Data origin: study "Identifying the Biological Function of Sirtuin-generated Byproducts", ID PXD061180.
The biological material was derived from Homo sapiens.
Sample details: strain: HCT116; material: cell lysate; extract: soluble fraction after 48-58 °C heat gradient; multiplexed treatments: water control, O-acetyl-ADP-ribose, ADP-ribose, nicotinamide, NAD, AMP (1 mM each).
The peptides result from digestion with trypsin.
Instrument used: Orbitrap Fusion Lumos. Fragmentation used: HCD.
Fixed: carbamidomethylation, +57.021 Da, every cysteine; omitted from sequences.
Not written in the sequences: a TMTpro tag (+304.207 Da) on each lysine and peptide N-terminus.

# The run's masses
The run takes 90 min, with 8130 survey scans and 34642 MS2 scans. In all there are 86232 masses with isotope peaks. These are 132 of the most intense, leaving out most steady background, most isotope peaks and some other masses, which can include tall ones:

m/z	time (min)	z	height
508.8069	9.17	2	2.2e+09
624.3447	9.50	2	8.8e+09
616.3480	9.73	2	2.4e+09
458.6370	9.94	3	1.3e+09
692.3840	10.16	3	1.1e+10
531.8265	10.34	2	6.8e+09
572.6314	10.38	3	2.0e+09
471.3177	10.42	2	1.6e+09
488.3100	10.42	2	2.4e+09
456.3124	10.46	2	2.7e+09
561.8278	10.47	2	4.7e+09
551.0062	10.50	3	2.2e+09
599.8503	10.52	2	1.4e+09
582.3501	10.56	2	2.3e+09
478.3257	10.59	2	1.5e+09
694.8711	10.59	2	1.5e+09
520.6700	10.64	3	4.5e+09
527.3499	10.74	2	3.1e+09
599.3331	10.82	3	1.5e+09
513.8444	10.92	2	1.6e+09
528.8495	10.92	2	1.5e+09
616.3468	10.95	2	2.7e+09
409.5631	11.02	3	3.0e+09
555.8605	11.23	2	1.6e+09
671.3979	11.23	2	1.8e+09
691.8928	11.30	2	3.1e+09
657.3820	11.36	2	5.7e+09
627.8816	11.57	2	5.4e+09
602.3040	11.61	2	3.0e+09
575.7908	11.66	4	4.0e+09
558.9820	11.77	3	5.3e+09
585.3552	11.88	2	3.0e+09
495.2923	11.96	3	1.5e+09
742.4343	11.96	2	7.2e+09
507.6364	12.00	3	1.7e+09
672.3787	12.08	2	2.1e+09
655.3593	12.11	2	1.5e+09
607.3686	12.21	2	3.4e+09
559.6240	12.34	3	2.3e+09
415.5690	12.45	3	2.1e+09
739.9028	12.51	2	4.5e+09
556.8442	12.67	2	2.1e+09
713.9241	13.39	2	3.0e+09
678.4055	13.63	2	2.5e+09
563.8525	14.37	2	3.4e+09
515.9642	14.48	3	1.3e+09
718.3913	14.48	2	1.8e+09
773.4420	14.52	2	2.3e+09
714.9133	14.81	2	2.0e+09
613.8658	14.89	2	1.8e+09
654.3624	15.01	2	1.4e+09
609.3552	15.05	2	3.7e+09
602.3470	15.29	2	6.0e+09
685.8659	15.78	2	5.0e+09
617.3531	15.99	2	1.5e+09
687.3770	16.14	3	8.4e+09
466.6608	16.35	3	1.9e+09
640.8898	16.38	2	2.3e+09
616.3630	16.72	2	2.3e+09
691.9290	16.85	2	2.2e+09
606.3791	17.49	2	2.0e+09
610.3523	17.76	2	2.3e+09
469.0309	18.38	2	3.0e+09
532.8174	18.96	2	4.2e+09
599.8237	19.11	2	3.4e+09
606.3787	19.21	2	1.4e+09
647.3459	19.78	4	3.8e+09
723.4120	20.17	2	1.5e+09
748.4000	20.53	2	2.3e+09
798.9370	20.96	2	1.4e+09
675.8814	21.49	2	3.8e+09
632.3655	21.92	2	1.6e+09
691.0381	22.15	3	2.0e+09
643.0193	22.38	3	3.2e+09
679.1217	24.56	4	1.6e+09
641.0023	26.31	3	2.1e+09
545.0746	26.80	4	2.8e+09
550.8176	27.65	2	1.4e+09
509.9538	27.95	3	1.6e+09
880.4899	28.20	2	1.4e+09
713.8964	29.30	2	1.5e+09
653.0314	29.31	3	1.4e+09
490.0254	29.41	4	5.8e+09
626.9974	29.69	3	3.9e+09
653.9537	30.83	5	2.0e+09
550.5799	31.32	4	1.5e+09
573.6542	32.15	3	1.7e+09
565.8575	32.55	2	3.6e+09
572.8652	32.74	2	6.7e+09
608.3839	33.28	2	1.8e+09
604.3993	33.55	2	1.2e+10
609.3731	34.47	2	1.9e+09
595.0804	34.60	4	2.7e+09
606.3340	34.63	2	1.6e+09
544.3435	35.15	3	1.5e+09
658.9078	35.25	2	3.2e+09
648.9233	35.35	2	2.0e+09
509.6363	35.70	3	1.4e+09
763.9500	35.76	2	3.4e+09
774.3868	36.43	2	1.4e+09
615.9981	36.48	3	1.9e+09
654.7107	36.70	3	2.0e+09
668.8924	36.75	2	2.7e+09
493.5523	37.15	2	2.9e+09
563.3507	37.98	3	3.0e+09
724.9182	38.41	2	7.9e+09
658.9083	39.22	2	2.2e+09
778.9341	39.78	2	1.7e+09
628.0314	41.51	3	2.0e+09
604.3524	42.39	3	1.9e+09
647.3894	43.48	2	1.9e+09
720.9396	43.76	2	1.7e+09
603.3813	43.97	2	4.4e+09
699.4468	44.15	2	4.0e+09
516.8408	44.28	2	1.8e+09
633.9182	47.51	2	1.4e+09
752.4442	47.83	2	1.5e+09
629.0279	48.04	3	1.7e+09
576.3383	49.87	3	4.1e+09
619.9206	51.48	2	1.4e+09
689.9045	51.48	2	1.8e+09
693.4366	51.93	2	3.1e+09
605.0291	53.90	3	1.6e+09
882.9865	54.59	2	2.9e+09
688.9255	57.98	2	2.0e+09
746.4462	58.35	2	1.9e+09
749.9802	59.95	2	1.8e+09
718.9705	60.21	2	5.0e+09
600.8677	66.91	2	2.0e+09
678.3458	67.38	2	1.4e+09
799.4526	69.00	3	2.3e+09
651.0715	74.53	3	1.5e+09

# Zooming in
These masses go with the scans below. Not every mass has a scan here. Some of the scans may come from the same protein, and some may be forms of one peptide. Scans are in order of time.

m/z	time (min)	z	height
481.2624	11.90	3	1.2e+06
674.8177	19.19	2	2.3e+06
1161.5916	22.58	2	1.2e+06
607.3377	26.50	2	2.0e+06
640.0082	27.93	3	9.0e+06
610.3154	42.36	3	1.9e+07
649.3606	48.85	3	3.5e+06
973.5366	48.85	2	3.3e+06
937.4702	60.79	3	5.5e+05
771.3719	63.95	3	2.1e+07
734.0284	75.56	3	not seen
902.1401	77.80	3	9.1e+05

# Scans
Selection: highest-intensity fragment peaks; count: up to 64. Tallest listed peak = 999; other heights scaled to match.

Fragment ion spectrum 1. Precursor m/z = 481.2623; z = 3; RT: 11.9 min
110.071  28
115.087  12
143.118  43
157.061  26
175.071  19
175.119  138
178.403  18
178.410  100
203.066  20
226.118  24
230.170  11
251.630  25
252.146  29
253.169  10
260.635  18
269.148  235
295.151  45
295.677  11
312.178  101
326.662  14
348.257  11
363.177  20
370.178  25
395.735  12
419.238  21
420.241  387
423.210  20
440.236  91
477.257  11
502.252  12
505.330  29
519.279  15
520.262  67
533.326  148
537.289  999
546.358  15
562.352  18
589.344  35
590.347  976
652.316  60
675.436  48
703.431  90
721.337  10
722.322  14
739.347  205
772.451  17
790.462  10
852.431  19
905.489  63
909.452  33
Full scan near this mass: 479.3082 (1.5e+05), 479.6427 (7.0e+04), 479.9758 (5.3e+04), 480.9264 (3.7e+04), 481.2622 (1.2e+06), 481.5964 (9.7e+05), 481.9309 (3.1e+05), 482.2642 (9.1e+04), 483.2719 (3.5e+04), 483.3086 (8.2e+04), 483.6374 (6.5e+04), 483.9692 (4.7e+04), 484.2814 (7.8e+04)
Best hit: DIGISDPQHR
Probability correct: 0.99
From: Ankyrin repeat and SAM domain-containing protein 1A (ANKS1A, Q92625)
Fragment ions: 110.071 -> immonium H; 175.071 -> int. SD-CO; 175.119 -> y1; 203.066 -> int. SD; 226.118 -> int. PQ; 260.635 -> y4-NH3(2+); 269.148 -> y4(2+); 295.151 -> y2-NH3; 312.178 -> y2; 326.662 -> y5(2+); 363.177 -> int. PQH; 370.178 -> y6(2+); 420.241 -> b1; 423.210 -> y3-NH3; 440.236 -> y3; 505.330 -> a2; 519.279 -> y4-H2O; 520.262 -> y4-NH3; 533.326 -> b2; 537.289 -> y4; 562.352 -> a3; 590.347 -> b3; 652.316 -> y5; 675.436 -> a4; 703.431 -> b4; 721.337 -> y6-H2O; 722.322 -> y6-NH3; 739.347 -> y6; 772.451 -> b5-H2O; 790.462 -> b5; 852.431 -> y7; 905.489 -> b6; 909.452 -> y8

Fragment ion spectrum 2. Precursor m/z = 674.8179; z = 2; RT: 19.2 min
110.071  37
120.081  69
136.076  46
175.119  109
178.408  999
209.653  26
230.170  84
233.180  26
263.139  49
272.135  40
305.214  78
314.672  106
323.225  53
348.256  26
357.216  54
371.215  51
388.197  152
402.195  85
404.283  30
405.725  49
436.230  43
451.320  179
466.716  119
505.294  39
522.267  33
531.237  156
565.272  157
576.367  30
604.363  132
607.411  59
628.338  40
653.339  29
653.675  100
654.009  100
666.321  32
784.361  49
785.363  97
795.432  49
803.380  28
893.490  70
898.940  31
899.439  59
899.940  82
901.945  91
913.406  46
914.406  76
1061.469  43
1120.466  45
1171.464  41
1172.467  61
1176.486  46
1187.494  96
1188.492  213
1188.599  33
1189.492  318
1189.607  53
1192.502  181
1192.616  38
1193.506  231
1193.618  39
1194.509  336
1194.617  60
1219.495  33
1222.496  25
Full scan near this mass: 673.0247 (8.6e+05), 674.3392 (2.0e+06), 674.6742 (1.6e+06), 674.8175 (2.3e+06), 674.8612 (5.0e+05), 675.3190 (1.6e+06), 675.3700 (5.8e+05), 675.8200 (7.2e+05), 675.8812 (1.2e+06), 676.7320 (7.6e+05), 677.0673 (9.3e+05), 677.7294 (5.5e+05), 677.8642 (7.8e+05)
Best hit: GCFDEFNR
Probability correct: 0.50
From: Cytoplasmic dynein 1 heavy chain 1 (DYNC1H1, Q14204) (or a close relative), if the peptide is right
Fragment ions: 120.081 -> immonium F; 175.119 -> y1; 272.135 -> y2-NH3; 305.214 -> cleaved tag; 436.230 -> y3; 522.267 -> b2; 565.272 -> y4; 784.361 -> b4; 913.406 -> b5

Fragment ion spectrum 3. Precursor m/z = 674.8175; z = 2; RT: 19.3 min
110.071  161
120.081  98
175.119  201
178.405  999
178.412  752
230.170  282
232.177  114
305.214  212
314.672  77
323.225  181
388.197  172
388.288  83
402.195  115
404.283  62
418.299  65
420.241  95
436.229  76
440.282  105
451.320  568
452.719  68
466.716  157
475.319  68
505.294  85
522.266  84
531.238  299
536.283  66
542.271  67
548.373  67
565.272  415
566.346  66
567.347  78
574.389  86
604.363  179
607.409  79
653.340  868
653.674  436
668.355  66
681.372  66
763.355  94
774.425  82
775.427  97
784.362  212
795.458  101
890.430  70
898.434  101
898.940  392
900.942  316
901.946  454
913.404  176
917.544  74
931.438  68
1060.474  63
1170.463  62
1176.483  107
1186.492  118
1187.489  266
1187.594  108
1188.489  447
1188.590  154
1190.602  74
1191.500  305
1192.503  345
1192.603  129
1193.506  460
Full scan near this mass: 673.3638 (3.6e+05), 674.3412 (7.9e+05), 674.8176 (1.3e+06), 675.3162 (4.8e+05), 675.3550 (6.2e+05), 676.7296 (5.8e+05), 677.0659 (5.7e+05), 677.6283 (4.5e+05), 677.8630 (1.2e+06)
Best hit: GCFDEFNR
Probability correct: 0.70
From: Cytoplasmic dynein 1 heavy chain 1 (DYNC1H1, Q14204) (or a close relative), if the peptide is right
Fragment ions: 120.081 -> immonium F; 175.119 -> y1; 305.214 -> cleaved tag; 436.229 -> y3; 522.266 -> b2; 565.272 -> y4; 784.362 -> b4; 913.404 -> b5; 1060.474 -> b6

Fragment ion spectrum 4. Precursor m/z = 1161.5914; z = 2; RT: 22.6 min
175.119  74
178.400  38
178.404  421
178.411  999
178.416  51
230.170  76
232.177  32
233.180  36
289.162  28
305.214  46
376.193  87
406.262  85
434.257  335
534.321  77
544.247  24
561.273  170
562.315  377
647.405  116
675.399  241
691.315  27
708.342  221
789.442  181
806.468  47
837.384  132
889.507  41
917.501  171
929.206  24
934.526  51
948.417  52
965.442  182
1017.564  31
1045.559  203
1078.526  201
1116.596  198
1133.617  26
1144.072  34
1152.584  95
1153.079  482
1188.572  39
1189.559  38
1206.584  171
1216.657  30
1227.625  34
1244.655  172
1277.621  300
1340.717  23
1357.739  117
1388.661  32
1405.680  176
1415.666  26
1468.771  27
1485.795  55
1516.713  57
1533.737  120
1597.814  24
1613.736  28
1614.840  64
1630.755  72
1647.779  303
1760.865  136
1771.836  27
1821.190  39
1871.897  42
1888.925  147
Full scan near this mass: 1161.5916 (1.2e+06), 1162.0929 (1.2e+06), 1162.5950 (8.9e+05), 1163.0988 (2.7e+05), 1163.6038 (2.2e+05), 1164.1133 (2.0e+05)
Best hit: EQINQQAQLQEFGQSNR
Probability correct: 0.99
From: Ubiquitin carboxyl-terminal hydrolase 34 (USP34, Q70CQ2)
Fragment ions: 175.119 -> y1; 289.162 -> y2; 305.214 -> cleaved tag; 376.193 -> y3; 406.262 -> a1; 434.257 -> b1; 534.321 -> a2; 544.247 -> y5-NH3; 561.273 -> y5; 562.315 -> b2; 647.405 -> a3; 675.399 -> b3; 691.315 -> y6-NH3; 708.342 -> y6; 789.442 -> b4; 837.384 -> y7; 889.507 -> a5; 917.501 -> b5; 948.417 -> y8-NH3; 965.442 -> y8; 1017.564 -> a6; 1045.559 -> b6; 1078.526 -> y9; 1116.596 -> b7; 1152.584 -> precursor-H2O(2+); 1153.079 -> precursor-NH3(2+); 1188.572 -> y10-H2O; 1189.559 -> y10-NH3; 1206.584 -> y10; 1216.657 -> a8; 1227.625 -> b8-NH3; 1244.655 -> b8; 1277.621 -> y11; 1340.717 -> b9-NH3; 1357.739 -> b9; 1388.661 -> y12-NH3; 1405.680 -> y12; 1468.771 -> b10-NH3; 1485.795 -> b10; 1516.713 -> y13-NH3; 1533.737 -> y13; 1597.814 -> b11-NH3; 1614.840 -> b11; 1630.755 -> y14-NH3; 1647.779 -> y14; 1760.865 -> y15; 1871.897 -> y16-NH3; 1888.925 -> y16

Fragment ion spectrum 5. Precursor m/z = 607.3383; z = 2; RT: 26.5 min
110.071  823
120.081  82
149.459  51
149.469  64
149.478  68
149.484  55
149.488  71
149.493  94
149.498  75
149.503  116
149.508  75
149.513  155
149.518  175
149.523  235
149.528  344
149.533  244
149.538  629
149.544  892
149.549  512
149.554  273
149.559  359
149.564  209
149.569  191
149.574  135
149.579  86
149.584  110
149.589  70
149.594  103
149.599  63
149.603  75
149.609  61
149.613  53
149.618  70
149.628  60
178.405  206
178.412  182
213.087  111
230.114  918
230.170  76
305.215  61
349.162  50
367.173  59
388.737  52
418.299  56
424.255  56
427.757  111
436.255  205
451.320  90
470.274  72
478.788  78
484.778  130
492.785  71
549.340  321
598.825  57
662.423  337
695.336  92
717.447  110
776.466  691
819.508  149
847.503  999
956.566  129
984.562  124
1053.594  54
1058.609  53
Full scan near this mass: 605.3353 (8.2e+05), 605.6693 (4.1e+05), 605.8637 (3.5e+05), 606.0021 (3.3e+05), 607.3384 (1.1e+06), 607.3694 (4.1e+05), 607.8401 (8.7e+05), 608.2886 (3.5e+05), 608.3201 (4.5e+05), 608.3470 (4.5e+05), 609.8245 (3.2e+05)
Best hit: MLLNAHPN
Probability correct: 0.98
From: Ankyrin repeat and SAM domain-containing protein 1A (ANKS1A, Q92625)
Fragment ions: 110.071 -> immonium H; 213.087 -> y2-NH3; 230.114 -> y2; 305.215 -> cleaved tag; 349.162 -> y3-H2O; 367.173 -> y3; 436.255 -> b1; 492.785 -> b6(2+); 549.340 -> b2; 598.825 -> precursor-NH3(2+); 662.423 -> b3; 776.466 -> b4; 819.508 -> a5; 847.503 -> b5; 956.566 -> a6; 984.562 -> b6

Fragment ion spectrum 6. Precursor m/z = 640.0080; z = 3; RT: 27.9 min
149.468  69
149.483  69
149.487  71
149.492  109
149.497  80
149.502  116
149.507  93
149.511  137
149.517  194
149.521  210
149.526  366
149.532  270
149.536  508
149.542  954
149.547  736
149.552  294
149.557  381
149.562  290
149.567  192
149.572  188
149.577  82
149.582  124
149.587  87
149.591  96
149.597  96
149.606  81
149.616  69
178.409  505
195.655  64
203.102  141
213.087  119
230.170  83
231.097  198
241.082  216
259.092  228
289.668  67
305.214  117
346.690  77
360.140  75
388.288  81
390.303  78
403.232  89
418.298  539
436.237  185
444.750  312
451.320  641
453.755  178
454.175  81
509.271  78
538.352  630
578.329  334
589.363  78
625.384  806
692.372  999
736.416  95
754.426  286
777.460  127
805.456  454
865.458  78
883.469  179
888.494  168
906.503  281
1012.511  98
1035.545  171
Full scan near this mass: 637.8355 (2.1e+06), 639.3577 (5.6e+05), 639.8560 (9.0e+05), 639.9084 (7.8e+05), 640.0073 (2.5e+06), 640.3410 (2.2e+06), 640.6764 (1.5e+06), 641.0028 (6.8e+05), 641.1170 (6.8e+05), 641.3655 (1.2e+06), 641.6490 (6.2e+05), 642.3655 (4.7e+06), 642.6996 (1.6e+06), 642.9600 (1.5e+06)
Best hit: ICNLTEEESSK
Probability correct: 0.99
From: Ubiquitin carboxyl-terminal hydrolase 34 (USP34, Q70CQ2)
Fragment ions: 305.214 -> cleaved tag; 360.140 -> int. TEE; 390.303 -> a1; 418.298 -> b1; 451.320 -> y1; 538.352 -> y2; 578.329 -> b2; 625.384 -> y3; 692.372 -> b3; 736.416 -> y4-H2O; 754.426 -> y4; 777.460 -> a4; 805.456 -> b4; 865.458 -> y5-H2O; 883.469 -> y5; 888.494 -> b5-H2O; 906.503 -> b5; 1012.511 -> y6; 1035.545 -> b6

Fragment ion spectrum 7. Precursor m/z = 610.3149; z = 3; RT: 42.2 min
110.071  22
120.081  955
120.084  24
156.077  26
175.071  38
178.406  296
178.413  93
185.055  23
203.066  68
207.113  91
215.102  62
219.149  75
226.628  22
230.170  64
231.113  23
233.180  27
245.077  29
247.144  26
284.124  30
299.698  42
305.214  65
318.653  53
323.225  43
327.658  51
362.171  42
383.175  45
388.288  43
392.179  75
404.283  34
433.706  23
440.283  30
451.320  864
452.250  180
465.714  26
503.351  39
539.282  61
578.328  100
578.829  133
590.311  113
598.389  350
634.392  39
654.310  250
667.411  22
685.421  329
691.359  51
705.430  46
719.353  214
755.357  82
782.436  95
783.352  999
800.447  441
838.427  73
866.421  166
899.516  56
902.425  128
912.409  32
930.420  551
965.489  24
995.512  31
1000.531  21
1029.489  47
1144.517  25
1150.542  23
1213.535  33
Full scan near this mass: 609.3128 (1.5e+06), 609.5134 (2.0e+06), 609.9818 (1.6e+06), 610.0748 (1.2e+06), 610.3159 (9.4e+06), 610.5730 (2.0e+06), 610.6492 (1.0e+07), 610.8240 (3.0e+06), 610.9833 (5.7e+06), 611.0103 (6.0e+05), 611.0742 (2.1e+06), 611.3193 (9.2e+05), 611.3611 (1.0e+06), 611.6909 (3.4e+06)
Best hit: M[Oxidation]SDEFVDSFK
Probability correct: 0.99
From: Bcl2-associated agonist of cell death (BAD, Q92934)
Fragment ions: 120.081 -> immonium F; 175.071 -> int. SD-CO; 185.055 -> int. SD-H2O; 203.066 -> int. SD; 215.102 -> int. VD; 219.149 -> int. FV-CO; 245.077 -> int. DE; 247.144 -> int. FV; 299.698 -> y2(2+); 305.214 -> cleaved tag; 362.171 -> int. FVD; 451.320 -> y1; 452.250 -> b1; 539.282 -> b2; 590.311 -> b3-CH4SO; 598.389 -> y2; 654.310 -> b3; 667.411 -> y3-H2O; 685.421 -> y3; 719.353 -> b4-CH4SO; 755.357 -> a4; 782.436 -> y4-H2O; 783.352 -> b4; 800.447 -> y4; 866.421 -> b5-CH4SO; 899.516 -> y5; 902.425 -> a5; 912.409 -> b5-H2O; 930.420 -> b5; 965.489 -> b6-CH4SO; 1029.489 -> b6; 1144.517 -> b7; 1213.535 -> b8-H2O

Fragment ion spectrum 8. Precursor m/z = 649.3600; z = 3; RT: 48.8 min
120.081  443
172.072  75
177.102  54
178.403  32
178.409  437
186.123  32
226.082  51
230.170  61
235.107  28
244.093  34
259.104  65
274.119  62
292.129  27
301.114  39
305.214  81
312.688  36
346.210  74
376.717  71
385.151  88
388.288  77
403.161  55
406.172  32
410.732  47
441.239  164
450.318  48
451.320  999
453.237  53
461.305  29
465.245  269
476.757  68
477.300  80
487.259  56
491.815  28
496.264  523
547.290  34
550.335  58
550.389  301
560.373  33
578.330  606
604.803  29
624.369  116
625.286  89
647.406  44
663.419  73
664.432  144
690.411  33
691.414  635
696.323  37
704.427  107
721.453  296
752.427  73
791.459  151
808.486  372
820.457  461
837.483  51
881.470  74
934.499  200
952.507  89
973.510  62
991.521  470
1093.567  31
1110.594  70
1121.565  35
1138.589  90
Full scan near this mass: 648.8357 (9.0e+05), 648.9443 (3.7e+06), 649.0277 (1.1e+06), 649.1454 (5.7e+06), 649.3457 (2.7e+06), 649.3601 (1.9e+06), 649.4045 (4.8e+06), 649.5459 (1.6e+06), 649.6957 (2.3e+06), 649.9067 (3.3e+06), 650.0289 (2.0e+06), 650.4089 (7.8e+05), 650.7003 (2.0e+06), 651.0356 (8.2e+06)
Best hit: CLLENGFSGNVK
Probability correct: 0.99
From: Ribosome quality control complex subunit NEMF (NEMF, O60524)
Fragment ions: 120.081 -> immonium F; 172.072 -> int. NG; 226.082 -> int. EN-H2O; 235.107 -> int. FS; 244.093 -> int. EN; 259.104 -> int. SGN; 274.119 -> int. GFS-H2O; 292.129 -> int. GFS; 301.114 -> int. ENG; 305.214 -> cleaved tag; 406.172 -> int. NGFS; 451.320 -> y1; 465.245 -> b1; 550.335 -> a2; 550.389 -> y2; 578.330 -> b2; 647.406 -> y3-NH3; 663.419 -> a3; 664.432 -> y3; 691.414 -> b3; 704.427 -> y4-NH3; 721.453 -> y4; 791.459 -> y5-NH3; 808.486 -> y5; 820.457 -> b4; 934.499 -> b5; 973.510 -> b6-H2O; 991.521 -> b6; 1110.594 -> a7; 1121.565 -> b7-NH3; 1138.589 -> b7

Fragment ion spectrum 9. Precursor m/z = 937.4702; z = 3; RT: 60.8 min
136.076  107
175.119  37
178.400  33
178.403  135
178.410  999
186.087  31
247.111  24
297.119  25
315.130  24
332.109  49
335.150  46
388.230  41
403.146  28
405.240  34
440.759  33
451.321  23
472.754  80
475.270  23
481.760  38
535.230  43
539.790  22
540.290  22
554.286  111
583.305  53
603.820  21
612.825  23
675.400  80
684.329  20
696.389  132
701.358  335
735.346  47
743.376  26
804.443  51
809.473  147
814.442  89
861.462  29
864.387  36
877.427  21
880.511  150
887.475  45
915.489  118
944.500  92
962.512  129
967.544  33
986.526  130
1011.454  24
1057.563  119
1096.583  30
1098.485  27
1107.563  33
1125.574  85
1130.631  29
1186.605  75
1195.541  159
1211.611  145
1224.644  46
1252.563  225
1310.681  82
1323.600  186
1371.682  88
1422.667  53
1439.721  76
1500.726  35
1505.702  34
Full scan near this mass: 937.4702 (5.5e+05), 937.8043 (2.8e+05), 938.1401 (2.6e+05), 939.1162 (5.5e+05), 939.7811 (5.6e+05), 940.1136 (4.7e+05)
Best hit: YDILASEDVEGQEAATLPSEGGVR
Probability correct: 0.99
From: CD2 antigen cytoplasmic tail-binding protein 2 (CD2BP2, O95400)
Fragment ions: 136.076 -> immonium Y; 175.119 -> y1; 297.119 -> int. EGQ-H2O; 315.130 -> int. EGQ; 332.109 -> int. SED; 388.230 -> y4; 403.146 -> int. ASED; 583.305 -> b2; 684.329 -> y7-NH3; 696.389 -> b3; 701.358 -> y7; 743.376 -> y22(3+); 809.473 -> b4; 814.442 -> y8; 880.511 -> b5; 915.489 -> y9; 967.544 -> b6; 986.526 -> y10; 1057.563 -> y11; 1096.583 -> b7; 1186.605 -> y12; 1211.611 -> b8; 1310.681 -> b9; 1371.682 -> y14; 1439.721 -> b10; 1500.726 -> y15

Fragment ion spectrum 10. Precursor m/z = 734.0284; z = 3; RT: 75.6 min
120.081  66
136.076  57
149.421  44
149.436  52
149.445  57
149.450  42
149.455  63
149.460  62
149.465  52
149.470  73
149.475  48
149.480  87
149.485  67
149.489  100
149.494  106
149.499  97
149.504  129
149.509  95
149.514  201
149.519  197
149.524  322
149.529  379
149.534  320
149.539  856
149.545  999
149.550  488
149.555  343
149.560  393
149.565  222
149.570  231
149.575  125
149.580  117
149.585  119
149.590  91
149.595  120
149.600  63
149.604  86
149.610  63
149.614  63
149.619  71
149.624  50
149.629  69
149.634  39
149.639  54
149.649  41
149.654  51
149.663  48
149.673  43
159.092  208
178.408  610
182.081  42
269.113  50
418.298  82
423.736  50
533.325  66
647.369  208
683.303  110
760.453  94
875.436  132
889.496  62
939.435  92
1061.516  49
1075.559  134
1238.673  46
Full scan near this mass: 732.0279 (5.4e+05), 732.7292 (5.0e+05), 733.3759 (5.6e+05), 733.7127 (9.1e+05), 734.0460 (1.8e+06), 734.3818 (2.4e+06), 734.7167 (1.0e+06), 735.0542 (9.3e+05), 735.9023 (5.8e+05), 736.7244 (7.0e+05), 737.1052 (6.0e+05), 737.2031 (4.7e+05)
Best hit: IDNIEGEWGAFNDIM[Oxidation]R
Probability correct: 0.70
From: Cytoplasmic dynein 1 heavy chain 1 (DYNC1H1, Q14204), if the peptide is right
Fragment ions: 120.081 -> immonium F; 159.092 -> immonium W; 418.298 -> b1; 533.325 -> b2; 647.369 -> b3; 760.453 -> b4; 875.436 -> y8-CH4SO; 889.496 -> b5; 939.435 -> y8; 1061.516 -> y9-CH4SO; 1075.559 -> b7

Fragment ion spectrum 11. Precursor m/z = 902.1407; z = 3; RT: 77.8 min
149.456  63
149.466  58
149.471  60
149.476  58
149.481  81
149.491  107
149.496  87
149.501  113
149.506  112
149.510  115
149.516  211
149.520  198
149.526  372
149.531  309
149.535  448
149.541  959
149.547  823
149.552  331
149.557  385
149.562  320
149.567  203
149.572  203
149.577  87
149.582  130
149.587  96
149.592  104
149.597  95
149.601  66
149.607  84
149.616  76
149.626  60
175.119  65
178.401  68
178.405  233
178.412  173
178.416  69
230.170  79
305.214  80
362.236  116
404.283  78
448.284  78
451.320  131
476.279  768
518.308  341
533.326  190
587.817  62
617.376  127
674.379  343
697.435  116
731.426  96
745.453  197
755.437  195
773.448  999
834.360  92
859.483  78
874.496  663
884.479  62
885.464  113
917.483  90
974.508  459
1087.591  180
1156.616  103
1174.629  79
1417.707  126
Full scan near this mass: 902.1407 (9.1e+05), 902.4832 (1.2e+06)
Best hit: VEPTQDISISDQLGGQDVPVFR
Probability correct: 0.99
From: Major facilitator superfamily domain-containing protein 12 (MFSD12, Q6NUT3)
Fragment ions: 175.119 -> y1; 305.214 -> cleaved tag; 404.283 -> b1; 518.308 -> y4; 533.326 -> b2; 617.376 -> y5; 731.426 -> b4; 859.483 -> b5; 917.483 -> y8; 974.508 -> b6; 1087.591 -> b7; 1156.616 -> b8-H2O; 1174.629 -> b8; 1417.707 -> y13

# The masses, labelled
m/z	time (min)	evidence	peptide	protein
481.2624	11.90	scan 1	DIGISDPQHR	ANKS1A
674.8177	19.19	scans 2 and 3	GCFDEFNR (uncertain)	DYNC1H1 (or a close relative), if the peptide is right
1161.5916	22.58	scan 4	EQINQQAQLQEFGQSNR	USP34
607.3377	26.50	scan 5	MLLNAHPN	ANKS1A
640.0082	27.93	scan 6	ICNLTEEESSK	USP34
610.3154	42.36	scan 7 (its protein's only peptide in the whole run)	M[Oxidation]SDEFVDSFK	BAD (rests on one peptide)
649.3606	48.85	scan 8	CLLENGFSGNVK	NEMF
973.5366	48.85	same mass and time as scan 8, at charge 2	CLLENGFSGNVK	NEMF
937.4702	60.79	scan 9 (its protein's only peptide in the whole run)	YDILASEDVEGQEAATLPSEGGVR	CD2BP2 (rests on one peptide)
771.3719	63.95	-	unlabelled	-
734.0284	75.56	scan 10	IDNIEGEWGAFNDIM[Oxidation]R (uncertain)	DYNC1H1, if the peptide is right
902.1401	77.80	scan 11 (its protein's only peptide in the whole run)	VEPTQDISISDQLGGQDVPVFR	MFSD12 (rests on one peptide)

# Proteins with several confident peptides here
- Scans 1 and 5: 2 peptides of Ankyrin repeat and SAM domain-containing protein 1A (ANKS1A, Q92625). These scans cover residues 200-207 and 740-749 of its 1134 residues.
- Scans 4 and 6: 2 peptides of Ubiquitin carboxyl-terminal hydrolase 34 (USP34, Q70CQ2). These scans cover residues 131-141 and 1251-1267 of its 3546 residues.